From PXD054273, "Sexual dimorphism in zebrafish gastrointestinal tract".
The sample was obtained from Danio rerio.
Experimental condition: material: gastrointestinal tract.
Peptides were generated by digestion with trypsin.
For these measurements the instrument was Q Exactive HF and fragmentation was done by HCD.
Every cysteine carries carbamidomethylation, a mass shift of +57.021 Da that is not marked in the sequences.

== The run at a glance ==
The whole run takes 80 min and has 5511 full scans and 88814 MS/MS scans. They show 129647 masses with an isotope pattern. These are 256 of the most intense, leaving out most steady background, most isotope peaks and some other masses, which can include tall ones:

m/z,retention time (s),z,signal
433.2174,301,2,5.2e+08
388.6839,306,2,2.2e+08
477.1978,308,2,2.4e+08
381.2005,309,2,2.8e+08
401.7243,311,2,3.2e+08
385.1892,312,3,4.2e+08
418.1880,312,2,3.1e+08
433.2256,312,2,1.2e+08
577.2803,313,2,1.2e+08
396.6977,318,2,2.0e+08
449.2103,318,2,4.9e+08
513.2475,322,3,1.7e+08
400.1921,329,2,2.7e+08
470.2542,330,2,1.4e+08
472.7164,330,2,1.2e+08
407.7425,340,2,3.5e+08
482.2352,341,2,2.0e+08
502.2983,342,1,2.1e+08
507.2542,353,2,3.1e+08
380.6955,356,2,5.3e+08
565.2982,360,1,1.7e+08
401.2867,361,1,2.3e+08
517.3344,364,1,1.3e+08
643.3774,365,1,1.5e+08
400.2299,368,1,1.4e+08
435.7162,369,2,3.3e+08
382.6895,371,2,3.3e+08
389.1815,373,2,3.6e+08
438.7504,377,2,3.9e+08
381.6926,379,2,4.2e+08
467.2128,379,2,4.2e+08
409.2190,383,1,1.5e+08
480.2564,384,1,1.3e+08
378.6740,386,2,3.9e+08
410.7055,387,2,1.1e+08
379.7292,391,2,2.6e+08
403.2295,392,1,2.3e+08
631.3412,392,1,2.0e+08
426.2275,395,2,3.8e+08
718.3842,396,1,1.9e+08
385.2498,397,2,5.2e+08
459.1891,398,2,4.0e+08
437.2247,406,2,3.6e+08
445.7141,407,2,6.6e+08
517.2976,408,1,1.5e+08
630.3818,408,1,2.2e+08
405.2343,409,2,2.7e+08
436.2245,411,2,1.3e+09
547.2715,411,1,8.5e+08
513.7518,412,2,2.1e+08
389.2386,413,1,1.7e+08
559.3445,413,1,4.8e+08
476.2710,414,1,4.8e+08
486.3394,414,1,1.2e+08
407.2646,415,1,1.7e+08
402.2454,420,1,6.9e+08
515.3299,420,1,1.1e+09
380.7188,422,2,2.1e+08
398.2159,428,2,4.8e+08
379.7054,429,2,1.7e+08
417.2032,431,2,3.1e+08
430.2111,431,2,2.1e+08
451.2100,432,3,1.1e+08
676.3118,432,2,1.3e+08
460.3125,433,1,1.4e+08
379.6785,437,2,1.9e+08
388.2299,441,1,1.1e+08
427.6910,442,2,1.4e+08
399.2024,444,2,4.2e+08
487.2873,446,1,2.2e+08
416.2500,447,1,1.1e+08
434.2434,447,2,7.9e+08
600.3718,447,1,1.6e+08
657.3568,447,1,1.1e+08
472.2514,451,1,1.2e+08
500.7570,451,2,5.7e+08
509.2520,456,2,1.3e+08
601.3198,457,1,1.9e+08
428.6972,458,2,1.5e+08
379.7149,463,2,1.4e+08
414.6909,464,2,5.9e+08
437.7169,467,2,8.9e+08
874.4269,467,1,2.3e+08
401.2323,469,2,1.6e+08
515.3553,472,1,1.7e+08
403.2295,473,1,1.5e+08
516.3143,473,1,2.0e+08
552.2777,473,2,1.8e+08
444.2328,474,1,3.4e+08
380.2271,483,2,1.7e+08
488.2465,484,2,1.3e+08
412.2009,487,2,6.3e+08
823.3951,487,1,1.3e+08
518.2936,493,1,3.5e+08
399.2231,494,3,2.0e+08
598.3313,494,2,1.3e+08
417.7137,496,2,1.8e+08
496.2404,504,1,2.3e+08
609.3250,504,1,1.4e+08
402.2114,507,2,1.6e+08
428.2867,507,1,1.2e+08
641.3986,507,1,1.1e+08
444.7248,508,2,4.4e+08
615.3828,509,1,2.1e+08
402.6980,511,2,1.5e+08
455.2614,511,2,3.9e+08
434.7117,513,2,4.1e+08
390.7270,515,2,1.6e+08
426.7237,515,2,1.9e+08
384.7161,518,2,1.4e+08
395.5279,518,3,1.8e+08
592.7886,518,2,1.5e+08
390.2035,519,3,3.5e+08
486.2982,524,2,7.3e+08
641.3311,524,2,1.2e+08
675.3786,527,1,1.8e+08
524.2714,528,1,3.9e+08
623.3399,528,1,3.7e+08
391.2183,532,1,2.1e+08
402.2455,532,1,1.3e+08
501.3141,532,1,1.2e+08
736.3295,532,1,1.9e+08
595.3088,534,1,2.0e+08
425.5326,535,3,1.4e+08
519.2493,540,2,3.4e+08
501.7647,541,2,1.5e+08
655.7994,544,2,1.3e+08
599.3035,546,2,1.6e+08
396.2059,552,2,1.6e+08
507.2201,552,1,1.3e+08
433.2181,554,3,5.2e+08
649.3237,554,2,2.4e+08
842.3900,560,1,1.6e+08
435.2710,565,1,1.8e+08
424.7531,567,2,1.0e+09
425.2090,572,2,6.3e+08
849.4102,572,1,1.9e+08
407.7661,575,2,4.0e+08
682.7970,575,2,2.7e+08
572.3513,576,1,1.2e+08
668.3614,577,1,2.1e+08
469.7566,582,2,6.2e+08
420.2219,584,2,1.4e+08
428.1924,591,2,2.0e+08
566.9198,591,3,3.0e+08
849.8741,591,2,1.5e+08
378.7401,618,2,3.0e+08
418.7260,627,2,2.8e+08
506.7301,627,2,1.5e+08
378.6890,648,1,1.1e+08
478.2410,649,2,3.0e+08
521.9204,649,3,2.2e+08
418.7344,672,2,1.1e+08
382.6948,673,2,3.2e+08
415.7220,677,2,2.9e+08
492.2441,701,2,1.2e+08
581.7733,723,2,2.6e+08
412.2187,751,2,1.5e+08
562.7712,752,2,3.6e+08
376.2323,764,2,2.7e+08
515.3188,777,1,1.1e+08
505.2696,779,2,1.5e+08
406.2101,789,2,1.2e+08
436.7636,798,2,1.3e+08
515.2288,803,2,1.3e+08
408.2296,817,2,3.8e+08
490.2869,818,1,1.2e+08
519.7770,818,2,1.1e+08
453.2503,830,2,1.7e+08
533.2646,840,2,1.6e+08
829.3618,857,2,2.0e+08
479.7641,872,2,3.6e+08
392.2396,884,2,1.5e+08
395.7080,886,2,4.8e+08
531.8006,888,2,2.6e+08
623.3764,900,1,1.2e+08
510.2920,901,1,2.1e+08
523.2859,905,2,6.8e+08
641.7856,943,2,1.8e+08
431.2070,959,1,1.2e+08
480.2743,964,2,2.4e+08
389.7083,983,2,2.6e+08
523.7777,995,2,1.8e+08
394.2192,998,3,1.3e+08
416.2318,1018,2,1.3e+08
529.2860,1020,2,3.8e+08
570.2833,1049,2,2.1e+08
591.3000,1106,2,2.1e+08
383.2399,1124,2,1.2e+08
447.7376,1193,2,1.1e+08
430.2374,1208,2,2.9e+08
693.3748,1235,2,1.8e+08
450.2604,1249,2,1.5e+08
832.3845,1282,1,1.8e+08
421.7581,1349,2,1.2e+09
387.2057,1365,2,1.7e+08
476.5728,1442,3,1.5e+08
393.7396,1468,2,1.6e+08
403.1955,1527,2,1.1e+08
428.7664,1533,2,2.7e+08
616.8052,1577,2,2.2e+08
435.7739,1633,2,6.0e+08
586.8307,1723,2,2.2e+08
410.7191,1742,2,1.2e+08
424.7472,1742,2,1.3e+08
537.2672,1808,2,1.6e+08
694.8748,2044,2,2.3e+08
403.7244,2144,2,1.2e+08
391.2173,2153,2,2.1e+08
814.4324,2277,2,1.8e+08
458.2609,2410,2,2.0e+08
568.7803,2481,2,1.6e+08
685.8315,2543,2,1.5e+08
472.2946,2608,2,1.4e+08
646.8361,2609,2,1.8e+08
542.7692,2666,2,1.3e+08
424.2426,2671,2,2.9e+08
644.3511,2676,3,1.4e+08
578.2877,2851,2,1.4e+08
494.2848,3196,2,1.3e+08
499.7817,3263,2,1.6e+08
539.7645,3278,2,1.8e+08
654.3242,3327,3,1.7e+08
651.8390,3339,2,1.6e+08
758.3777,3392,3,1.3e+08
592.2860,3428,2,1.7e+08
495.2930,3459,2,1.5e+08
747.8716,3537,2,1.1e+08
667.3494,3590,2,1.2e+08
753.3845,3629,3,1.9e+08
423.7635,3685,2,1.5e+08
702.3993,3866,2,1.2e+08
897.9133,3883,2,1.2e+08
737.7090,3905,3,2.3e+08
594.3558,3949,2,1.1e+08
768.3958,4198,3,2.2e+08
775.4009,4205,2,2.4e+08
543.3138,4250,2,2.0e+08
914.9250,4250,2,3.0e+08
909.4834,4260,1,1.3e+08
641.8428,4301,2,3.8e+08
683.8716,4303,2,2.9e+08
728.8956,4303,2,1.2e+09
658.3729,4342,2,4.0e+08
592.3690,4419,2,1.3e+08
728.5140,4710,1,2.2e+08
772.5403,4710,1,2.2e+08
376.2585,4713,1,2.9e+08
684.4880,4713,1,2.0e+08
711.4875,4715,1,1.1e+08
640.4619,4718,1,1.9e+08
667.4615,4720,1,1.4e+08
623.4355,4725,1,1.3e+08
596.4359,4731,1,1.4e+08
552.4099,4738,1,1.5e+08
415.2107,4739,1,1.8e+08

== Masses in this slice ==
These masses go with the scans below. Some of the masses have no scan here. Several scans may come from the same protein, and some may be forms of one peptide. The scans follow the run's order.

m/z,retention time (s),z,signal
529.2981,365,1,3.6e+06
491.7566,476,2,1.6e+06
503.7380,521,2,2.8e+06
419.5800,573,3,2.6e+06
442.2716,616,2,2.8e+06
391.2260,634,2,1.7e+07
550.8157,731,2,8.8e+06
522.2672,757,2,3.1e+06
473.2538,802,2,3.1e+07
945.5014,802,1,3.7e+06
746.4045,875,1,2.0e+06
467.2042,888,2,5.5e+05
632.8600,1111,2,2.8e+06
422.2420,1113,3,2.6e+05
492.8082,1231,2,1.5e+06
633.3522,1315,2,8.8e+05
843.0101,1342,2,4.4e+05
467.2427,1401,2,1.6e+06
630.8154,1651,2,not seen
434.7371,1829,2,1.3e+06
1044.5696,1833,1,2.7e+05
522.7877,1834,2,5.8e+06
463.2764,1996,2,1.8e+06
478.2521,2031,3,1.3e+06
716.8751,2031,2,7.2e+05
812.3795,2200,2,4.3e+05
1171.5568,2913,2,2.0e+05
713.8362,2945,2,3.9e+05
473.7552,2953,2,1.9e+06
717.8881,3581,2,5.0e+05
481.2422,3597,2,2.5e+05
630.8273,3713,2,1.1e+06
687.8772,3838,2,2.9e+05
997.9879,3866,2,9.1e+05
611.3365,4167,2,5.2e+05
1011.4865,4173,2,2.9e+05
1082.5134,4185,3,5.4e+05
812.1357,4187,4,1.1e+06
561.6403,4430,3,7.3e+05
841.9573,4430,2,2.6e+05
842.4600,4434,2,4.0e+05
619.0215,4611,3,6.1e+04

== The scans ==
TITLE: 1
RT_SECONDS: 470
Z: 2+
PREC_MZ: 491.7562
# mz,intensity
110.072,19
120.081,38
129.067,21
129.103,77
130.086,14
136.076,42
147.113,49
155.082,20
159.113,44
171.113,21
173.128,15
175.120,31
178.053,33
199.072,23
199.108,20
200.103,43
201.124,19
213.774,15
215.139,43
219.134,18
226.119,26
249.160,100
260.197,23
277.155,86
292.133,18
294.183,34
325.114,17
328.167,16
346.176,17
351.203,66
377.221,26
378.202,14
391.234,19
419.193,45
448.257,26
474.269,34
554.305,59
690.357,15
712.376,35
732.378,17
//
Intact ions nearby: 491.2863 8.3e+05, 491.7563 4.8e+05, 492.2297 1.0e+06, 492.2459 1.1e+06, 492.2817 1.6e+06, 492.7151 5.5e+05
Fragment annotation: [(554.305, "y5"), (712.376, "y7"), (129.067, "b2"), (200.103, "b3"), (328.167, "b5"), (226.119, "y2-H2O")]
Peptide: GAAAGTPGRPQ
Chance of being right: 65%
Source protein: Nuclear pore complex protein Nup93 (dye, Q7ZU29), if the peptide is right

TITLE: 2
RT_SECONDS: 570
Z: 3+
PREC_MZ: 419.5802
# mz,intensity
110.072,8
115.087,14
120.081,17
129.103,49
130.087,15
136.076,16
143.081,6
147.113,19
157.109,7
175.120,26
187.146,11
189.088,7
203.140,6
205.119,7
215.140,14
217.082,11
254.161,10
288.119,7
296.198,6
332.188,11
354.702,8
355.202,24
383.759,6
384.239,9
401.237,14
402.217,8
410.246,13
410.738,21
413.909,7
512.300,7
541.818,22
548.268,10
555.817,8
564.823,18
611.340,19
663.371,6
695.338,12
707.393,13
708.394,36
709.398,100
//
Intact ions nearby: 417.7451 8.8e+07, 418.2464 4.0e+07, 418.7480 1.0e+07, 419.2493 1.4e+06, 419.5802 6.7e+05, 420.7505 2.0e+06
Fragment annotation: [(147.113, "y1"), (384.239, "b3"), (383.759, "b6^2"), (512.300, "b8^2"), (555.817, "b9^2"), (129.103, "y1-H2O"), (130.087, "y1-NH3"), (541.818, "y9-H2O^2"), (413.909, "prec-NH3^3")]
Peptide: RQVLLRPCSK
Chance of being right: 90%
Source protein: Small ribosomal subunit protein uS8 (rps15a, Q6Q420)

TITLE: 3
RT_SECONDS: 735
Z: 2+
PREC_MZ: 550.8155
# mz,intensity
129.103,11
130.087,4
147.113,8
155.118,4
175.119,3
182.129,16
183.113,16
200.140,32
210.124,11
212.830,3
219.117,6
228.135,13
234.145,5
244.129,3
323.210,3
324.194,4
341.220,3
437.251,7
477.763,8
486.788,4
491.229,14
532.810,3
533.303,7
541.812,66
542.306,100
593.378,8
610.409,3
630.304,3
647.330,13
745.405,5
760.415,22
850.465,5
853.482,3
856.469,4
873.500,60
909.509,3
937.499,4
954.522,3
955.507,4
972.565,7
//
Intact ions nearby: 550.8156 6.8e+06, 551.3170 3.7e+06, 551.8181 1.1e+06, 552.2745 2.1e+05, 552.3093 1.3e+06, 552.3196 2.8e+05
Relative to scan 2, the neutral mass is about 156.10 Da lighter. Recurring here: scan 2's y1. Shifted by that mass, divided by the ion's charge: that scan's b3 to 228.135 (b2 here), b9^2 to 477.763 (b8^2 here).
Fragment annotation: [(147.113, "y1"), (234.145, "y2"), (491.229, "y4"), (647.330, "y5"), (760.415, "y6"), (873.500, "y7"), (437.251, "y7^2"), (972.565, "y8"), (486.788, "y8^2"), (228.135, "b2"), (341.220, "b3"), (610.409, "b5"), (954.522, "b8"), (477.763, "b8^2"), (129.103, "y1-H2O"), (130.087, "y1-NH3"), (630.304, "y5-NH3"), (856.469, "y7-NH3"), (210.124, "b2-H2O"), (323.210, "b3-H2O"), (324.194, "b3-NH3"), (593.378, "b5-NH3"), (850.465, "b7-NH3"), (937.499, "b8-NH3"), (200.140, "a2"), (541.812, "prec-H2O^2"), (542.306, "prec-NH3^2")]
Peptide: QVLLRPCSK
Chance of being right: 99%
Source protein: Small ribosomal subunit protein uS8 (rps15a, Q6Q420)

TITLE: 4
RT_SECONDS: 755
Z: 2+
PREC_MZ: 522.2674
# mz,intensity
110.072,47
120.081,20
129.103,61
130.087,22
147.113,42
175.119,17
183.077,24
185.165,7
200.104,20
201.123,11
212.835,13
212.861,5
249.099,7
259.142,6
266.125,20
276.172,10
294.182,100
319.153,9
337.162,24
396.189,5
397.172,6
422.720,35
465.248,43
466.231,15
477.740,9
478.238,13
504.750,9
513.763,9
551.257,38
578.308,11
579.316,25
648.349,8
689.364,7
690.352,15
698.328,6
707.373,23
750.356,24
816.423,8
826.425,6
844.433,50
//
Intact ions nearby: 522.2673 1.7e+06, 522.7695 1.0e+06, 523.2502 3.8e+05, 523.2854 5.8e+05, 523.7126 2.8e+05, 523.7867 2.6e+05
Fragment annotation: [(147.113, "y1"), (294.182, "y2"), (466.231, "y4"), (579.316, "y5"), (707.373, "y6"), (844.433, "y7"), (422.720, "y7^2"), (200.104, "b2"), (337.162, "b3"), (578.308, "b5"), (750.356, "b7"), (129.103, "y1-H2O"), (130.087, "y1-NH3"), (276.172, "y2-H2O"), (689.364, "y6-H2O"), (690.352, "y6-NH3"), (826.425, "y7-H2O"), (477.740, "y8-H2O^2"), (478.238, "y8-NH3^2"), (183.077, "b2-NH3"), (319.153, "b3-H2O"), (266.125, "QH internal"), (110.072, "imm. H"), (120.081, "imm. F")]
Peptide: AQHQLGDFK
Chance of being right: 99%
Source protein: Nuclear pore complex protein Nup93 (dye, Q7ZU29)

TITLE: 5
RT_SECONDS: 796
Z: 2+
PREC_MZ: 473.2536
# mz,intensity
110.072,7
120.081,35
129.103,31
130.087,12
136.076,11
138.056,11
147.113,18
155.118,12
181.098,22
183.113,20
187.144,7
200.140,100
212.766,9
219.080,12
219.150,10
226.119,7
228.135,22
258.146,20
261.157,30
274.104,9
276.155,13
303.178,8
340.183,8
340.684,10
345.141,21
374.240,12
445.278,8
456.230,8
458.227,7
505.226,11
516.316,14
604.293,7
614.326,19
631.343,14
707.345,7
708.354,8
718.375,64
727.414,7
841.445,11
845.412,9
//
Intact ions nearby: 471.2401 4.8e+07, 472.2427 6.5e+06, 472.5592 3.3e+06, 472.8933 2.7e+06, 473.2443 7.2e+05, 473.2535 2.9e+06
Fragment annotation: [(147.113, "y1"), (261.157, "y2"), (374.240, "y3"), (445.278, "y4"), (516.316, "y5"), (631.343, "y6"), (718.375, "y7"), (228.135, "b2"), (129.103, "y1-H2O"), (130.087, "y1-NH3"), (200.140, "a2"), (274.104, "SDA internal"), (345.141, "SDAA internal")]
Peptide: NLSDAAINK
Chance of being right: 99%
Source protein: Sulfotransferase (sult3st2, Q1L875)

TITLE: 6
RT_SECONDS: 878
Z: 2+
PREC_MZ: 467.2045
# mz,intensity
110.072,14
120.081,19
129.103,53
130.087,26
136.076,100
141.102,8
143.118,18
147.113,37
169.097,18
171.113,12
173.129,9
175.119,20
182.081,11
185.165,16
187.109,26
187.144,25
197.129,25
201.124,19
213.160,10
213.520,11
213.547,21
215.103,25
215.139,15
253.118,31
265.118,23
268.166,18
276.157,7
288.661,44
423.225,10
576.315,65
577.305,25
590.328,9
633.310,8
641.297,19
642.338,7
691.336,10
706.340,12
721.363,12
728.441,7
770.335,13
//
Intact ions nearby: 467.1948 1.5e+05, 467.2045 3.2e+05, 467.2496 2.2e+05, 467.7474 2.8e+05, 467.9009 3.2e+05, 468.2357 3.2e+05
Fragment annotation: [(147.113, "y1"), (276.157, "y2"), (423.225, "y3"), (641.297, "y5"), (770.335, "y6"), (129.103, "y1-H2O"), (130.087, "y1-NH3"), (706.340, "y6-CH4SO"), (265.118, "a2"), (120.081, "imm. F"), (136.076, "imm. Y")]
Peptide: YEAM(ox)FEK
Chance of being right: 99%
Source protein: Trehalase (treh, A0A8M1PUG5)

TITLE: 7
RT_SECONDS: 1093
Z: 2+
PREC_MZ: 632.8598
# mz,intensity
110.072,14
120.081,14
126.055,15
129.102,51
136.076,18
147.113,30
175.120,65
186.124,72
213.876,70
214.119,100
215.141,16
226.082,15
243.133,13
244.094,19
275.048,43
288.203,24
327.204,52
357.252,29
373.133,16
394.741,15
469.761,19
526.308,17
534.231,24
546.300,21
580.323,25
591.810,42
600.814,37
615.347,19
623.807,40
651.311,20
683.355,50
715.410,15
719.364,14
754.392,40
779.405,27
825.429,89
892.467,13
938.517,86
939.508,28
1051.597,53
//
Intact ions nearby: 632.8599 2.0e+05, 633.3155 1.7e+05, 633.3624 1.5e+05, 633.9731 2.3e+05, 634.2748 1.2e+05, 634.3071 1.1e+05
Fragment annotation: [(175.120, "y1"), (288.203, "y2"), (546.300, "y5"), (683.355, "y6"), (754.392, "y7"), (825.429, "y8"), (938.517, "y9"), (469.761, "y9^2"), (1051.597, "y10"), (526.308, "y10^2"), (214.119, "b2"), (327.204, "b3"), (186.124, "a2"), (110.072, "imm. H")]
Peptide: NVIIAAHGNSLR
Chance of being right: 99%
Source protein: Phosphoglycerate mutase (pgam2, Q7T3G4)

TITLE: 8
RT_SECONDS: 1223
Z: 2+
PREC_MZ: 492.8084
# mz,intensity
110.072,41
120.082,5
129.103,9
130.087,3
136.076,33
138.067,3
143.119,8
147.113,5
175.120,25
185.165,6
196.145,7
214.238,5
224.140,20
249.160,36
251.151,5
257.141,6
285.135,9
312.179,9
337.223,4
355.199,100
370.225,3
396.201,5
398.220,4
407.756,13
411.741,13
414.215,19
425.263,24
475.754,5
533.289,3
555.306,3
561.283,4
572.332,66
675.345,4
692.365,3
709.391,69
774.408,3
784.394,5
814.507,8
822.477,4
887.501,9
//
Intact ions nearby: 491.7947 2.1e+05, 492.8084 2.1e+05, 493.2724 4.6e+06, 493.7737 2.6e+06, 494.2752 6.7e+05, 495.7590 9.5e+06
Fragment annotation: [(147.113, "y1"), (814.507, "y7"), (407.756, "y7^2"), (355.199, "b4"), (129.103, "y1-H2O"), (130.087, "y1-NH3"), (143.119, "a2")]
Peptide: AVPSLELKK
Chance of being right: 80%
Source protein: Trehalase (treh, A0A8M1PUG5), if the peptide is right
Likely interfering peptide: YIHFLHR (2+), giving y1 175.120, y2 312.179, b3 414.215, y3 425.263, b4 561.283, y4 572.332, y5 709.391, y6 822.477

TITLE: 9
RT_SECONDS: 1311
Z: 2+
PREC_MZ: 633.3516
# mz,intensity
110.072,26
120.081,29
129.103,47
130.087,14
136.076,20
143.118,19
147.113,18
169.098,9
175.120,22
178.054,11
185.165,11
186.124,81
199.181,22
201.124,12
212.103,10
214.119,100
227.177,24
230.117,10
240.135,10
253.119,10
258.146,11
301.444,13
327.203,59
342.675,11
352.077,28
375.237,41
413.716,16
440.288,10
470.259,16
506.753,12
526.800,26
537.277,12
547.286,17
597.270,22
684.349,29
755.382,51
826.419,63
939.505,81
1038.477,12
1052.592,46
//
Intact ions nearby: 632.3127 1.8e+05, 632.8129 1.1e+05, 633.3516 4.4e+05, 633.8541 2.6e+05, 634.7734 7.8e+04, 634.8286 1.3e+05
Compared with scan 7, the neutral mass is about 0.98 Da heavier. The peaks in common include that scan's b2, b3 and y1. Shifted by that mass: scan 7's y5 to 547.286, y6 to 684.349, y7 to 755.382, y8 to 826.419, y9 to 939.505.
Fragment annotation: [(175.120, "y1"), (375.237, "y3"), (547.286, "y5"), (684.349, "y6"), (342.675, "y6^2"), (755.382, "y7"), (826.419, "y8"), (413.716, "y8^2"), (939.505, "y9"), (470.259, "y9^2"), (1052.592, "y10"), (526.800, "y10^2"), (214.119, "b2"), (327.203, "b3"), (440.288, "b4"), (186.124, "a2"), (199.181, "II-CO internal"), (201.124, "SL internal"), (227.177, "II internal"), (110.072, "imm. H")]
Peptide: NVIIAAHGN(deam)SLR
Chance of being right: 99%
Source protein: Phosphoglycerate mutase (pgam2, Q7T3G4)

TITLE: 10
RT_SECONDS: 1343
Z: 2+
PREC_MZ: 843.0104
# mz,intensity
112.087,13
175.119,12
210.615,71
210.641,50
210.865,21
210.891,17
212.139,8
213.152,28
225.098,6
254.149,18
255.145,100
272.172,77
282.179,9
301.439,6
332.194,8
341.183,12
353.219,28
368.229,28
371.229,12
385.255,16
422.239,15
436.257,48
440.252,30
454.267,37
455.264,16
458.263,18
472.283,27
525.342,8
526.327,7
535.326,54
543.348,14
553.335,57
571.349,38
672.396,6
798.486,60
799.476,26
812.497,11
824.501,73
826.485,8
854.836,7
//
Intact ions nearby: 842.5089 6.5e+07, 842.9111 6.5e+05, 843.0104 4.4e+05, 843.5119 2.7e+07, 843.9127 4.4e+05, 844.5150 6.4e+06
Fragment annotation: none
Peptide: not identified

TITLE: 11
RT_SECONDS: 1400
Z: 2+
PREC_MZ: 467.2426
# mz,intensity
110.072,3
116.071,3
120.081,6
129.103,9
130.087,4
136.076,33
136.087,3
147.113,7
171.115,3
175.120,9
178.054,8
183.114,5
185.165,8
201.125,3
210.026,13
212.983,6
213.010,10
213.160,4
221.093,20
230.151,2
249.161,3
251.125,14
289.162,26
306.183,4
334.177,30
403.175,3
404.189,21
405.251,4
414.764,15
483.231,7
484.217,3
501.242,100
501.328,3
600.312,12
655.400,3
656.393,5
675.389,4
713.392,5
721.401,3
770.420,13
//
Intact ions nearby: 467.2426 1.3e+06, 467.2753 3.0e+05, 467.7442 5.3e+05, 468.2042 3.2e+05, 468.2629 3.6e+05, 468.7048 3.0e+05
Fragment annotation: [(175.120, "y1"), (289.162, "y3"), (404.189, "y4"), (501.242, "y5"), (251.125, "y5^2"), (600.312, "y6"), (713.392, "y7"), (770.420, "y8"), (221.093, "b2"), (334.177, "b3"), (484.217, "y5-NH3"), (306.183, "a3"), (171.115, "GI internal"), (185.165, "IV-CO internal"), (213.160, "IV internal"), (136.076, "imm. Y")]
Peptide: YGIVPN(deam)GGR
Chance of being right: 99%
Source protein: Trehalase (treh, A0A8M1PUG5)

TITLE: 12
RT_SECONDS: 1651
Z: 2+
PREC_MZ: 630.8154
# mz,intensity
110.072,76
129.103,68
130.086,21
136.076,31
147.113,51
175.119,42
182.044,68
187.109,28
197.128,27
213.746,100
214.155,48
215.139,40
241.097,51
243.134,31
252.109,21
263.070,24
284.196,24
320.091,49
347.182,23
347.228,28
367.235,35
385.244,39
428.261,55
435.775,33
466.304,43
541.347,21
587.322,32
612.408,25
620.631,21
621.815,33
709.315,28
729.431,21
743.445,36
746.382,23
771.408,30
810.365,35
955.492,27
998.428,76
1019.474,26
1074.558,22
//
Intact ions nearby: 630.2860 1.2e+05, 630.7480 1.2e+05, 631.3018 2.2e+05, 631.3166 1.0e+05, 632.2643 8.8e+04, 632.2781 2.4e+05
Fragment annotation: none
Peptide: not identified

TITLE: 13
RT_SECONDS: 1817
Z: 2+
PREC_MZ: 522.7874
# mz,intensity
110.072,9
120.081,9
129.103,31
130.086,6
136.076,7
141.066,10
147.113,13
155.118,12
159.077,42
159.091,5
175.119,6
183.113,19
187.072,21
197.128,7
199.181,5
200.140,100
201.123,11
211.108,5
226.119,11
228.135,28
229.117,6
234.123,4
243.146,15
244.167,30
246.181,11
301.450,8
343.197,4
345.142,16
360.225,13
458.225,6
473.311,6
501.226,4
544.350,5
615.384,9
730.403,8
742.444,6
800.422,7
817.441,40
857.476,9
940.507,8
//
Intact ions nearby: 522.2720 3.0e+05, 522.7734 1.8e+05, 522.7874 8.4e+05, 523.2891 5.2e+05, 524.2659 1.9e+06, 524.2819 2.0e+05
Compared with scan 5, the neutral mass is about 99.07 Da heavier. Shared peaks include that scan's b2. Moved by the same mass: scan 5's y1 to 246.181 (y2 here), y2 to 360.225 (y3 here), y3 to 473.311 (y4 here), y4 to 544.350 (y5 here), y5 to 615.384 (y6 here).
Fragment annotation: [(246.181, "y2"), (360.225, "y3"), (473.311, "y4"), (544.350, "y5"), (615.384, "y6"), (730.403, "y7"), (817.441, "y8"), (228.135, "b2"), (501.226, "b5"), (343.197, "y3-NH3"), (800.422, "y8-NH3"), (211.108, "b2-NH3"), (200.140, "a2"), (159.077, "DA-CO internal"), (183.113, "LS-H2O internal"), (187.072, "DA internal"), (201.123, "LS internal"), (243.146, "NK internal"), (345.142, "SDAA internal")]
Peptide: NLSDAAINKV
Chance of being right: 99%
Source protein: Sulfotransferase (sult3st2, Q1L875)

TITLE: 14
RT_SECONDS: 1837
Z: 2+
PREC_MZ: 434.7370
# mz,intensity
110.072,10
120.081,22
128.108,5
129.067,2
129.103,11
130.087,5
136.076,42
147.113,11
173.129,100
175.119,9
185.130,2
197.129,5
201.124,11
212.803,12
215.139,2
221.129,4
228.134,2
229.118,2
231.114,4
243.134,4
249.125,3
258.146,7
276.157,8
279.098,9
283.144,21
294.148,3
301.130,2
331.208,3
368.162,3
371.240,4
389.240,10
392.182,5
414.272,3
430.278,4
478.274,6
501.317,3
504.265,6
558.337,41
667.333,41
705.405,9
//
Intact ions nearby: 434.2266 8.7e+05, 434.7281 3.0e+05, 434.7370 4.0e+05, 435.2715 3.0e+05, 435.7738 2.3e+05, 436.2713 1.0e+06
Fragment annotation: [(175.119, "y1"), (331.208, "y3"), (430.278, "y4"), (501.317, "y5"), (558.337, "y6"), (705.405, "y7"), (368.162, "b3"), (283.144, "a2"), (228.134, "GAV internal"), (120.081, "imm. F"), (136.076, "imm. Y")]
Peptide: YFGAVVGR
Chance of being right: 99%
Source protein: Aldose 1-epimerase (galm, Q6DHD6)

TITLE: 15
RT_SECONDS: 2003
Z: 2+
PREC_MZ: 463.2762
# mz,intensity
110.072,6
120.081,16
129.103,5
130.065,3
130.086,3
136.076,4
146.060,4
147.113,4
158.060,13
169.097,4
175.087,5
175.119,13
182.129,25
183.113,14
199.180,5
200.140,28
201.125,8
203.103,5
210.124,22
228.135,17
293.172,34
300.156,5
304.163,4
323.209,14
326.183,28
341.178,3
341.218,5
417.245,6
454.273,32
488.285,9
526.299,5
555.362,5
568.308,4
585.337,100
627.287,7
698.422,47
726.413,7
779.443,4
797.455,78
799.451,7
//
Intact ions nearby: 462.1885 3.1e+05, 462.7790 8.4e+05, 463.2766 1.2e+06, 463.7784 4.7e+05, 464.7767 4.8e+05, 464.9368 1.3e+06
Fragment annotation: [(175.119, "y1"), (304.163, "y2"), (417.245, "y3"), (488.285, "y4"), (585.337, "y5"), (293.172, "y5^2"), (698.422, "y6"), (228.135, "b2"), (341.218, "b3"), (568.308, "y5-NH3"), (210.124, "b2-H2O"), (323.209, "b3-H2O"), (200.140, "a2"), (454.273, "prec-H2O^2"), (169.097, "PA internal")]
Peptide: QVLPALER
Chance of being right: 99%
Source protein: Trehalase (treh, A0A8M1PUG5)

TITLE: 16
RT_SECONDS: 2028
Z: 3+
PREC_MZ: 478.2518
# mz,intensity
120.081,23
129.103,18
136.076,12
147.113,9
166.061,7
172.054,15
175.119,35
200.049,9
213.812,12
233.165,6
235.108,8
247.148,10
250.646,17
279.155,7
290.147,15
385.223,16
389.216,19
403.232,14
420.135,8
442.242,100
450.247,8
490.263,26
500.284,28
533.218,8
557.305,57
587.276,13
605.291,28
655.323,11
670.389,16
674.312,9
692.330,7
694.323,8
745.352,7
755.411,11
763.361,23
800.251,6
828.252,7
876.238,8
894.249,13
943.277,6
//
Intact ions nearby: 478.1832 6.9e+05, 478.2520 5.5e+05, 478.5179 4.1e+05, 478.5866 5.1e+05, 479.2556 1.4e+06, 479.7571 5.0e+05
Fragment annotation: [(175.119, "y1"), (403.232, "y3"), (500.284, "y4"), (250.646, "y4^2"), (557.305, "y5"), (279.155, "y5^2"), (670.389, "y6"), (450.247, "y9^2"), (692.330, "b6"), (763.361, "b7"), (385.223, "y3-H2O"), (674.312, "b6-H2O"), (745.352, "b7-H2O"), (120.081, "imm. F")]
Peptide: KEEFGTALGPVER
Chance of being right: 99%
Source protein: Aldose 1-epimerase (galm, Q6DHD6)

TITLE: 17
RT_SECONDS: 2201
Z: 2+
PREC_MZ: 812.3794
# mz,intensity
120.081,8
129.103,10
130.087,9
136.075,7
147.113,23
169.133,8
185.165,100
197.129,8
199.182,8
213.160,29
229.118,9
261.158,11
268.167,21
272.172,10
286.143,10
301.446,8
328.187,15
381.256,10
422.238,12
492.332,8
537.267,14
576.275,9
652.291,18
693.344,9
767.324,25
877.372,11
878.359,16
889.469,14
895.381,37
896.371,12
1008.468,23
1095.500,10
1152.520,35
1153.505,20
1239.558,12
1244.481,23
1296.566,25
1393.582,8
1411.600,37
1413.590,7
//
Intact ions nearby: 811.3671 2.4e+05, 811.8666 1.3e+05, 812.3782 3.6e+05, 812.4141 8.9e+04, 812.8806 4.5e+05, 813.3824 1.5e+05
Fragment annotation: [(147.113, "y1"), (422.238, "y3"), (537.267, "y4"), (652.291, "y5"), (767.324, "y6"), (895.381, "y7"), (1008.468, "y8"), (1095.500, "y9"), (1152.520, "y10"), (1239.558, "y11"), (1296.566, "y12"), (1411.600, "y13"), (213.160, "b2"), (328.187, "b3"), (129.103, "y1-H2O"), (130.087, "y1-NH3"), (877.372, "y7-H2O"), (878.359, "y7-NH3"), (1393.582, "y13-H2O"), (185.165, "a2"), (229.118, "LD internal"), (120.081, "imm. F")]
Peptide: VLDGSGSIQDDDFQK
Chance of being right: 99%
Source protein: Cartilage matrix protein isoform X1 (itgae.1, A0AB32T5M2)

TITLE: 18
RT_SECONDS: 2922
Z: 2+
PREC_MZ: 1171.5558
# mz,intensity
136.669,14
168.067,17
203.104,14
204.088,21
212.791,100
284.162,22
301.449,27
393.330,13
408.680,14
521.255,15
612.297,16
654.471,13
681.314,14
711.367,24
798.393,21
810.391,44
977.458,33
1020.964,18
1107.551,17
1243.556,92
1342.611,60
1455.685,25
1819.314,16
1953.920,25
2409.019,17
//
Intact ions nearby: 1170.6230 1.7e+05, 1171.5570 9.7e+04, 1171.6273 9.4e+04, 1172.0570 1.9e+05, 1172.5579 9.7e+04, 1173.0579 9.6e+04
Fragment annotation: [(521.255, "y5"), (810.391, "y8"), (1243.556, "y12"), (1342.611, "y13"), (1455.685, "y14"), (1953.920, "y19"), (977.458, "y19^2"), (1020.964, "y20^2"), (203.104, "b2"), (284.162, "b3-H2O"), (612.297, "PSDAQL internal")]
Peptide: TTVSPSDAQLVSCSVSTTTGESK
Chance of being right: 90%
Source protein: Uncharacterized protein LOC100332077 isoform 1 precursor (cabz01076234.2, A0AB13A9L4)

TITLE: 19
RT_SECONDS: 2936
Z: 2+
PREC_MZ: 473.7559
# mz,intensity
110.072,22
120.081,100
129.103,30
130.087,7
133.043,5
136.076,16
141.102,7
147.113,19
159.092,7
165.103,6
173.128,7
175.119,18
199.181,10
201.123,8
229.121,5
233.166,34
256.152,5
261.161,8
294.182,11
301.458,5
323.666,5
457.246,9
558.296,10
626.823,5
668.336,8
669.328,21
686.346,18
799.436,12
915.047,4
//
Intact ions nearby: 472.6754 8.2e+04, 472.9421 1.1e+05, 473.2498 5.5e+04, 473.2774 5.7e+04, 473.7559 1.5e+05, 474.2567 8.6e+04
Fragment annotation: [(147.113, "y1"), (294.182, "y2"), (457.246, "y3"), (558.296, "y4"), (686.346, "y5"), (799.436, "y6"), (261.161, "b2"), (129.103, "y1-H2O"), (130.087, "y1-NH3"), (668.336, "y5-H2O"), (669.328, "y5-NH3"), (233.166, "a2"), (120.081, "imm. F"), (136.076, "imm. Y")]
Peptide: FLQTYFK
Chance of being right: 98%
Source protein: Trehalase (treh, A0A8M1PUG5)

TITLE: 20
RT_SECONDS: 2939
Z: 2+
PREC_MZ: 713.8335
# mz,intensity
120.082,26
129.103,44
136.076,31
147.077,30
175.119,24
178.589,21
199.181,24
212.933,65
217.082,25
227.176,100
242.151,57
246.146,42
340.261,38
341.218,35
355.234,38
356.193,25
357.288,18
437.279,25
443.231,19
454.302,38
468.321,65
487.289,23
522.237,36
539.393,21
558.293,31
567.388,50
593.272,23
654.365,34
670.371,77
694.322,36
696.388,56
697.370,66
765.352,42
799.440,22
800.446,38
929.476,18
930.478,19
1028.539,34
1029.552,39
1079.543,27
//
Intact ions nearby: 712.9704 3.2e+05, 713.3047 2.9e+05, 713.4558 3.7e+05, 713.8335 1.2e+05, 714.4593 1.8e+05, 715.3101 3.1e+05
Fragment annotation: [(175.119, "y1"), (1079.543, "y9"), (217.082, "b2"), (136.076, "imm. Y")]
Peptide: SEMSDQAVQYLR
Chance of being right: 90%
Source protein: Trehalase (treh, A0A8M1PUG5)

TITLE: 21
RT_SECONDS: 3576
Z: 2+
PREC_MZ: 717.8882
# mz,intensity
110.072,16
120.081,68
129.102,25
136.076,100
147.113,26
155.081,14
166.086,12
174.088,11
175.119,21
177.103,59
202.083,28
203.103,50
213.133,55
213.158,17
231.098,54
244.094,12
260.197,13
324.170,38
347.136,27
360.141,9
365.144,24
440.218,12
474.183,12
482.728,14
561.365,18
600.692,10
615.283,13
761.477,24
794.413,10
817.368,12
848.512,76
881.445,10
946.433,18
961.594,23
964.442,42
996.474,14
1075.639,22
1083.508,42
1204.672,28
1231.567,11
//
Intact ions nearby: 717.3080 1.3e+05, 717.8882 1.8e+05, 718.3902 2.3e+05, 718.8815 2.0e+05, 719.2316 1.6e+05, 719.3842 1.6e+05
Fragment annotation: [(147.113, "y1"), (260.197, "y2"), (561.365, "y5"), (761.477, "y7"), (848.512, "y8"), (961.594, "y9"), (1075.639, "y10"), (1204.672, "y11"), (231.098, "b2"), (360.141, "b3"), (474.183, "b4"), (129.102, "y1-H2O"), (203.103, "a2")]
Peptide: TEENLSTVTSIIK
Chance of being right: 99%
Source protein: HERV-H LTR-associating 2b, tandem duplicate 2 (hhla2b.2, A0ACD6B705)

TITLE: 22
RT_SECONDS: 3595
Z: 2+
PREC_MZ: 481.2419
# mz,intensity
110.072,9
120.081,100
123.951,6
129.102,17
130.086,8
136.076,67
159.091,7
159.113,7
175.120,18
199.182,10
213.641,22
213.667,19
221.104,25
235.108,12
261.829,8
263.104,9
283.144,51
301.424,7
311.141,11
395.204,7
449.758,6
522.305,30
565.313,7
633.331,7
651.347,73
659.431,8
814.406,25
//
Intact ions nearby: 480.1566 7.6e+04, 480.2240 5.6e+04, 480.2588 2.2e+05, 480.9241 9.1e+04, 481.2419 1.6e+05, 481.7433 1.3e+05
Fragment annotation: [(175.120, "y1"), (522.305, "y4"), (651.347, "y5"), (814.406, "y6"), (311.141, "b2"), (633.331, "y5-H2O"), (283.144, "a2"), (235.108, "FS internal"), (120.081, "imm. F"), (136.076, "imm. Y")]
Peptide: FYEFSLR
Chance of being right: 95%
Source protein: Uncharacterized protein isoform X1 (fam49al, A0AC58HY01)

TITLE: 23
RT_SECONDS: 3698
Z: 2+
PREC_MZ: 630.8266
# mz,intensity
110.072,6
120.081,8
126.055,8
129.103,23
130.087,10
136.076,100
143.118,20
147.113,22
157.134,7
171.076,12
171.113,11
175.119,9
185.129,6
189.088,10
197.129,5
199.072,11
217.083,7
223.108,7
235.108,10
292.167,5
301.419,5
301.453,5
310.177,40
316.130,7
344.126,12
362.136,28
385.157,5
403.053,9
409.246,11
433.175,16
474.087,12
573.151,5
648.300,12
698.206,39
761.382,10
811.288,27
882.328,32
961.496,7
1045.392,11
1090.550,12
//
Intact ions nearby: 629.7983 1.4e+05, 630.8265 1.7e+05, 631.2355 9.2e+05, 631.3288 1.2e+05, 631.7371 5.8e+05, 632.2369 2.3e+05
Fragment annotation: [(147.113, "y1"), (648.300, "y5"), (761.382, "y6"), (961.496, "y8"), (1090.550, "y9"), (171.113, "b2"), (129.103, "y1-H2O"), (130.087, "y1-NH3"), (143.118, "a2")]
Peptide: AVESLLWDAEK
Chance of being right: 99%
Source protein: Trehalase (treh, A0A8M1PUG5)

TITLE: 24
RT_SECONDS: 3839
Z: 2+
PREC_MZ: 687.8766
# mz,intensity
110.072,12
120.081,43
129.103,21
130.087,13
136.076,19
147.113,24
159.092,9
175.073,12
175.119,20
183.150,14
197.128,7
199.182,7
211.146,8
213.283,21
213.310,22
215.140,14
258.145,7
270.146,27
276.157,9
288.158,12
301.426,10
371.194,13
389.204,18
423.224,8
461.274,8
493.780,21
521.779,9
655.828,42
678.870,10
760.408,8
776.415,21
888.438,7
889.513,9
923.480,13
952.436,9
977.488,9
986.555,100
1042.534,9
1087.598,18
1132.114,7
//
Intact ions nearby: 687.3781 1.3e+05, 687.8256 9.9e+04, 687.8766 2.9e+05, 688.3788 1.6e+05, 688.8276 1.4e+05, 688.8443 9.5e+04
Fragment annotation: [(147.113, "y1"), (461.274, "y5"), (776.415, "y8"), (889.513, "y9"), (986.555, "y10"), (493.780, "y10^2"), (1087.598, "y11"), (175.073, "b2"), (288.158, "b3"), (389.204, "b4"), (129.103, "y1-H2O"), (130.087, "y1-NH3"), (270.146, "b3-H2O"), (371.194, "b4-H2O"), (678.870, "prec-H2O^2"), (183.150, "PL-CO internal"), (197.128, "LT-H2O internal"), (211.146, "PL internal"), (215.140, "LT internal"), (258.145, "LSG internal")]
Peptide: SSLTPLSDLSGGLK
Chance of being right: 99%
Source protein: a variant or close relative of Uncharacterized protein LOC100332077 isoform 1 precursor (cabz01076234.2, A0AB13A9L4)

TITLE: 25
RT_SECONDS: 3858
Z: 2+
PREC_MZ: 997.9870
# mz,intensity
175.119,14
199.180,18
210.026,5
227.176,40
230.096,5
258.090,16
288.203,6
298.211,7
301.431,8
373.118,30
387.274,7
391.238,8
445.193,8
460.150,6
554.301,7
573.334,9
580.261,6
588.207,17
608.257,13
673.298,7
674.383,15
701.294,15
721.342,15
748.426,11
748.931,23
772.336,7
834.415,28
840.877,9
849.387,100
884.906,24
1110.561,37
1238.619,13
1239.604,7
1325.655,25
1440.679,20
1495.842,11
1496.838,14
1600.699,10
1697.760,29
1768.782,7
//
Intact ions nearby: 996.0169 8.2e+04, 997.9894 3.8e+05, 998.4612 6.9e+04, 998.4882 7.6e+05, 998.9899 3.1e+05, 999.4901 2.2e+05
Fragment annotation: [(175.119, "y1"), (288.203, "y2"), (387.274, "y3"), (573.334, "y5"), (674.383, "y6"), (834.415, "y7"), (1110.561, "y9"), (1238.619, "y10"), (1325.655, "y11"), (1440.679, "y12"), (1600.699, "y13"), (1697.760, "y14"), (849.387, "y14^2"), (1768.782, "y15"), (884.906, "y15^2"), (227.176, "b2"), (298.211, "b3"), (840.877, "y14-NH3^2"), (199.180, "a2"), (230.096, "PC-CO internal"), (258.090, "PC internal"), (373.118, "PCD internal"), (460.150, "PCDS internal"), (588.207, "PCDSQ internal"), (701.294, "PCDSQI internal")]
Peptide: LLAPCDSQIYCTGEVLR
Chance of being right: 99%
Source protein: Trehalase (treh, A0A8M1PUG5)

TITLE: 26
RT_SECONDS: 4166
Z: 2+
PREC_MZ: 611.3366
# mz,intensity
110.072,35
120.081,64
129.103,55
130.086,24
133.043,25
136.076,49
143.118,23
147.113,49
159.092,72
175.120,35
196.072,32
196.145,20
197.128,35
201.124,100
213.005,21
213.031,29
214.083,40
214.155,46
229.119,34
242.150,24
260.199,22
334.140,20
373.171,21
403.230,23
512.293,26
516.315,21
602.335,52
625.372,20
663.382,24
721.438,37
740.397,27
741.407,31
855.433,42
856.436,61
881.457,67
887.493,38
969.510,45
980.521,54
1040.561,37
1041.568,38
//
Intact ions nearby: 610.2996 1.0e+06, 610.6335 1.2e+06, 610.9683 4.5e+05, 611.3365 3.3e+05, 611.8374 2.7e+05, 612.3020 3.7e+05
Fragment annotation: [(147.113, "y1"), (260.199, "y2"), (721.438, "y6"), (881.457, "y7"), (980.521, "y8"), (242.150, "b2"), (129.103, "y1-H2O"), (130.086, "y1-NH3"), (214.155, "a2"), (602.335, "prec-H2O^2"), (120.081, "imm. F"), (133.043, "imm. C(cam)")]
Peptide: QLVCSFLNIK
Chance of being right: 99%
Source protein: Nuclear pore complex protein Nup93 (dye, Q7ZU29)

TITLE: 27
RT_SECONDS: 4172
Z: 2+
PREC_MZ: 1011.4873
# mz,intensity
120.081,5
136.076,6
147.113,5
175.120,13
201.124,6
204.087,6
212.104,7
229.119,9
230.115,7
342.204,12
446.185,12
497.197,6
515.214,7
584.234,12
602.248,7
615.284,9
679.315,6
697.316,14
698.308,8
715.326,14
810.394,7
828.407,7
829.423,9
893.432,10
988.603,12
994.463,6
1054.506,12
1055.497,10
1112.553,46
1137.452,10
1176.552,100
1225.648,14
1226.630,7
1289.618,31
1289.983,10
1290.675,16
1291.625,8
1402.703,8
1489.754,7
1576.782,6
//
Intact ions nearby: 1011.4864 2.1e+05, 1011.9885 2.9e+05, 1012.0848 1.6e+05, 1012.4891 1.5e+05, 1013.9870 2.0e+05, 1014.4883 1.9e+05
Fragment annotation: [(175.120, "y1"), (893.432, "y7"), (1176.552, "y10"), (1289.618, "y11"), (1402.703, "y12"), (1489.754, "y13"), (1576.782, "y14"), (446.185, "b4"), (1112.553, "y10-CH4SO"), (515.214, "b5-H2O"), (602.248, "b6-H2O"), (715.326, "b7-H2O"), (828.407, "b8-H2O"), (201.124, "SI internal"), (212.104, "TQ-H2O internal"), (229.119, "DL internal"), (230.115, "TQ internal")]
Peptide: DTQTSSILPADLNAIM(ox)CR
Chance of being right: 90%
Source protein: Trehalase (treh, A0A8M1PUG5)

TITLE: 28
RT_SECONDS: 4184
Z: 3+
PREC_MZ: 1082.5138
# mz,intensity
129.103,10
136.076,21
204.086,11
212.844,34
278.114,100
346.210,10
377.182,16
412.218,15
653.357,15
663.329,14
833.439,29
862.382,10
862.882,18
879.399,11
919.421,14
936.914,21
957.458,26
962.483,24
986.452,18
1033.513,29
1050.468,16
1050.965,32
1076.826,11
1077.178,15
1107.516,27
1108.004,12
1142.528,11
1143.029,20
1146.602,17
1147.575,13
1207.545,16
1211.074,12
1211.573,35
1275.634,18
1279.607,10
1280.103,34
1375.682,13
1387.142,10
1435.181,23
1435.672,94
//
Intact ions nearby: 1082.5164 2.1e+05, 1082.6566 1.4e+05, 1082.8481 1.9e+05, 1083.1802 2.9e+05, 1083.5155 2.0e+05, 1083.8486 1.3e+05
Fragment annotation: [(346.210, "y3"), (663.329, "y6"), (833.439, "y8"), (962.483, "y9"), (1033.513, "y10"), (1146.602, "y11"), (1275.634, "y12"), (1211.074, "y22^2"), (1279.607, "y23^2"), (1435.181, "y26^2"), (278.114, "b2"), (377.182, "b3"), (1050.468, "b18^2"), (1142.528, "b20^2"), (129.103, "y1-H2O"), (919.421, "y17-NH3^2"), (1076.826, "prec-NH3^3"), (136.076, "imm. Y"), (1050.965, "b18^2 iso1"), (1143.029, "b20^2 iso1")]
Peptide: YNVPVDHPRPESYSDDVELAEGLSTEAQK
Chance of being right: 90%
Source protein: Trehalase (treh, A0A8M1PUG5)

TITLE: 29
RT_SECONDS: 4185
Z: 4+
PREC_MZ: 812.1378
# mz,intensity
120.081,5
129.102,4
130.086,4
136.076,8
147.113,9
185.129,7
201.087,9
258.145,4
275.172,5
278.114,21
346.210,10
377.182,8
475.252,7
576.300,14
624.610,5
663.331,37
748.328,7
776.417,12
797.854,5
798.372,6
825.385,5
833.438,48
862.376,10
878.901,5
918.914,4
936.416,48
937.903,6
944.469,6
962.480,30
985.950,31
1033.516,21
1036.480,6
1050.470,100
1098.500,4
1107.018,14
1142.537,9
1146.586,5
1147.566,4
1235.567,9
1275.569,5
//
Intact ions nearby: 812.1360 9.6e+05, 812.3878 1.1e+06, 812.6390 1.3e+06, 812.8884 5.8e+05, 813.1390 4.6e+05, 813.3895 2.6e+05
The same neutral mass as scan 28, at another charge and at about the same time. Shared peaks include that scan's b3, b18^2, b20^2, y3, y6, y8, y9 and y10.
Fragment annotation: [(147.113, "y1"), (275.172, "y2"), (346.210, "y3"), (475.252, "y4"), (576.300, "y5"), (663.331, "y6"), (776.417, "y7"), (833.438, "y8"), (962.480, "y9"), (1033.516, "y10"), (278.114, "b2"), (377.182, "b3"), (825.385, "b7"), (878.901, "b15^2"), (936.416, "b16^2"), (624.610, "b16^3"), (985.950, "b17^2"), (1050.470, "b18^2"), (1107.018, "b19^2"), (1142.537, "b20^2"), (1235.567, "b22^2"), (129.102, "y1-H2O"), (130.086, "y1-NH3"), (258.145, "y2-NH3"), (944.469, "y9-H2O"), (1098.500, "b19-NH3^2"), (185.129, "LA internal"), (201.087, "AE internal"), (136.076, "imm. Y")]
Peptide: YNVPVDHPRPESYSDDVELAEGLSTEAQK
Chance of being right: 99%
Source protein: Trehalase (treh, A0A8M1PUG5)

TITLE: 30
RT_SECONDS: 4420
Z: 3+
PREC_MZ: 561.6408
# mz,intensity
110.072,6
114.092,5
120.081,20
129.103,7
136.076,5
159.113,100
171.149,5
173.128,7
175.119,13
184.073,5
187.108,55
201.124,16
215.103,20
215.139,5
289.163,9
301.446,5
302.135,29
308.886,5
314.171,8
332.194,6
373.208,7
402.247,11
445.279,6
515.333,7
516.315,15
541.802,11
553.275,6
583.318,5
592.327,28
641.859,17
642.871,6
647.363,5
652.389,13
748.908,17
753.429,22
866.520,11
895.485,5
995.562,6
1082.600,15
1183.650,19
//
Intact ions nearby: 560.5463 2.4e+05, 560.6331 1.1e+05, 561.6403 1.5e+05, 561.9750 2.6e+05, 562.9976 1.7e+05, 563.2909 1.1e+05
Fragment annotation: [(175.119, "y1"), (289.163, "y2"), (402.247, "y3"), (515.333, "y4"), (652.389, "y5"), (866.520, "y7"), (995.562, "y8"), (1082.600, "y9"), (541.802, "y9^2"), (1183.650, "y10"), (592.327, "y10^2"), (641.859, "y11^2"), (748.908, "y13^2"), (187.108, "b2"), (302.135, "b3"), (159.113, "a2"), (173.128, "VT-CO internal"), (201.124, "VT internal"), (215.103, "VD internal"), (215.139, "LT internal"), (314.171, "VDV internal"), (110.072, "imm. H")]
Peptide: SVDVVTSELTHILNR
Chance of being right: 99%
Source protein: Trehalase (treh, A0A8M1PUG5)

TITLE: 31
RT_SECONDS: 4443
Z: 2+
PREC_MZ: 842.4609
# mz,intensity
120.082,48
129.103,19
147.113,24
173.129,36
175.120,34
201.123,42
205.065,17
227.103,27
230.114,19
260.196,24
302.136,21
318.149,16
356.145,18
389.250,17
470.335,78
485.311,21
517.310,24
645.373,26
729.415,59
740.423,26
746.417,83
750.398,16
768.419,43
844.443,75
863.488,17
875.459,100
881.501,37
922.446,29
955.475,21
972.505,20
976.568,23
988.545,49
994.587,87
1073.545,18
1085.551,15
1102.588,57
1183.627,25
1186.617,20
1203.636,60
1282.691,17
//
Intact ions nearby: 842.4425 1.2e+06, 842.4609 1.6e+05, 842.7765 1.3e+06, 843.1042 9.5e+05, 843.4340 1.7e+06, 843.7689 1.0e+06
Fragment annotation: [(175.120, "y1"), (1183.627, "y10"), (1282.691, "y11"), (302.136, "b3")]
Peptide: SVDVVTSELTHILNR isolated at M+1
Chance of being right: 40%
Other candidates: ALPFWNEEIVPQIK (confidence 25%)
More than one peptide fits the precursor and some of the fragments.
Source protein: Trehalase (treh, A0A8M1PUG5), if the peptide is right

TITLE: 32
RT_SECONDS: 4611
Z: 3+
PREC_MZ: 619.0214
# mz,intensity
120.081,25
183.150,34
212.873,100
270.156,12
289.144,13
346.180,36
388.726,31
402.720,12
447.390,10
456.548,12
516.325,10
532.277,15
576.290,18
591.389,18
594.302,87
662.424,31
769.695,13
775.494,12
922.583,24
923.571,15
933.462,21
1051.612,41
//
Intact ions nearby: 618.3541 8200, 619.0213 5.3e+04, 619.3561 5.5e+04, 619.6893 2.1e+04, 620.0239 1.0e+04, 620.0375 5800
Fragment annotation: [(591.389, "y5"), (662.424, "y6"), (775.494, "y7"), (922.583, "y8"), (1051.612, "y9"), (594.302, "b5"), (346.180, "b6^2"), (402.720, "b7^2"), (933.462, "b8"), (576.290, "b5-H2O"), (289.144, "b5-NH3^2"), (120.081, "imm. F")]
Peptide: ERPPNPIEFLAAFLLK
Chance of being right: 90%
Source protein: Protein dpy-30 homolog (dpy30, B8JMZ3)

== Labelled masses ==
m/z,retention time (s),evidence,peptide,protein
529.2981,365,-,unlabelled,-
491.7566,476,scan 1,GAAAGTPGRPQ (uncertain),"dye, if the peptide is right"
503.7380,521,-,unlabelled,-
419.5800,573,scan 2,RQVLLRPCSK,rps15a
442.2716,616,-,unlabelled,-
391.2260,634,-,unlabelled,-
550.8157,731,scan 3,QVLLRPCSK,rps15a
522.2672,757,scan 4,AQHQLGDFK,dye
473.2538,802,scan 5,NLSDAAINK,sult3st2
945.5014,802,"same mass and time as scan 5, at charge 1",NLSDAAINK,sult3st2
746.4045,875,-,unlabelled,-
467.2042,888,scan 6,YEAM(ox)FEK,treh
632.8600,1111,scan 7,NVIIAAHGNSLR,pgam2
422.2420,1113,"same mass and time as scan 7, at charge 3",NVIIAAHGNSLR,pgam2
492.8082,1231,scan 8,AVPSLELKK (uncertain),"treh, if the peptide is right"
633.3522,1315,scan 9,NVIIAAHGN(deam)SLR,pgam2
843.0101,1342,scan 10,unlabelled,-
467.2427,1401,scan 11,YGIVPN(deam)GGR,treh
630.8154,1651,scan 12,unlabelled,-
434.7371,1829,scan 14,YFGAVVGR,galm
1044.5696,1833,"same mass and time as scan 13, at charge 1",NLSDAAINKV,sult3st2
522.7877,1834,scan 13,NLSDAAINKV,sult3st2
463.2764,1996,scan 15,QVLPALER,treh
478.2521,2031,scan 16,KEEFGTALGPVER,galm
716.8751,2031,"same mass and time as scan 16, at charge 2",KEEFGTALGPVER,galm
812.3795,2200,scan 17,VLDGSGSIQDDDFQK,itgae.1
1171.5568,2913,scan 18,TTVSPSDAQLVSCSVSTTTGESK,Uncharacterized protein LOC100332077 isoform 1 precursor (A0AB13A9L4)
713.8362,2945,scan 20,SEMSDQAVQYLR,treh
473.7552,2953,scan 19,FLQTYFK,treh
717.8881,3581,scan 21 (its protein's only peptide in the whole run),TEENLSTVTSIIK,hhla2b.2 (rests on one peptide)
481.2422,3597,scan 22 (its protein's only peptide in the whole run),FYEFSLR,fam49al (rests on one peptide)
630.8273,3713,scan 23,AVESLLWDAEK,treh
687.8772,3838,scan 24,SSLTPLSDLSGGLK,a variant or close relative of Uncharacterized protein LOC100332077 isoform 1 precursor (A0AB13A9L4)
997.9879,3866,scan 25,LLAPCDSQIYCTGEVLR,treh
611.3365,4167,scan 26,QLVCSFLNIK,dye
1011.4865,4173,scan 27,DTQTSSILPADLNAIM(ox)CR,treh
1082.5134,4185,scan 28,YNVPVDHPRPESYSDDVELAEGLSTEAQK,treh
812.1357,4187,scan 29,YNVPVDHPRPESYSDDVELAEGLSTEAQK,treh
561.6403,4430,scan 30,SVDVVTSELTHILNR,treh
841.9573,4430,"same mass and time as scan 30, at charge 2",SVDVVTSELTHILNR,treh
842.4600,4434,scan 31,SVDVVTSELTHILNR isolated at M+1 (only a guess),"treh, if the peptide is right"
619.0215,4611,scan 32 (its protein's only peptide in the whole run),ERPPNPIEFLAAFLLK,dpy30 (rests on one peptide)

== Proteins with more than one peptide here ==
- Scans 2 and 3: 2 peptides of Small ribosomal subunit protein uS8 (rps15a, Q6Q420). These scans cover residues 23-32 of its 130 residues.
- Scans 4 and 26: 2 peptides of Nuclear pore complex protein Nup93 (dye, Q7ZU29). These scans cover residues 292-301 and 342-350 of its 820 residues. Scan 1 may belong here too.
- Scans 5 and 13: 2 peptides of Sulfotransferase (sult3st2, Q1L875). These scans cover residues 213-222 of its 299 residues.
- Scans 6, 11, 15, 19, 20, 23, 25, 27, 28, 29 and 30: 10 peptides of Trehalase (treh, A0A8M1PUG5). These scans cover residues 19-35, 85-91, 203-211, 242-249, 259-302, 336-353, 384-394, 427-438 and 507-513 of its 577 residues. Scans 8 and 31 may belong here too.
- Scans 14 and 16: 2 peptides of Aldose 1-epimerase (galm, Q6DHD6). These scans cover residues 6-18 and 68-75 of its 342 residues.
- Scans 18 and 24: 2 peptides of Uncharacterized protein LOC100332077 isoform 1 precursor (cabz01076234.2, A0AB13A9L4) or of its close relatives.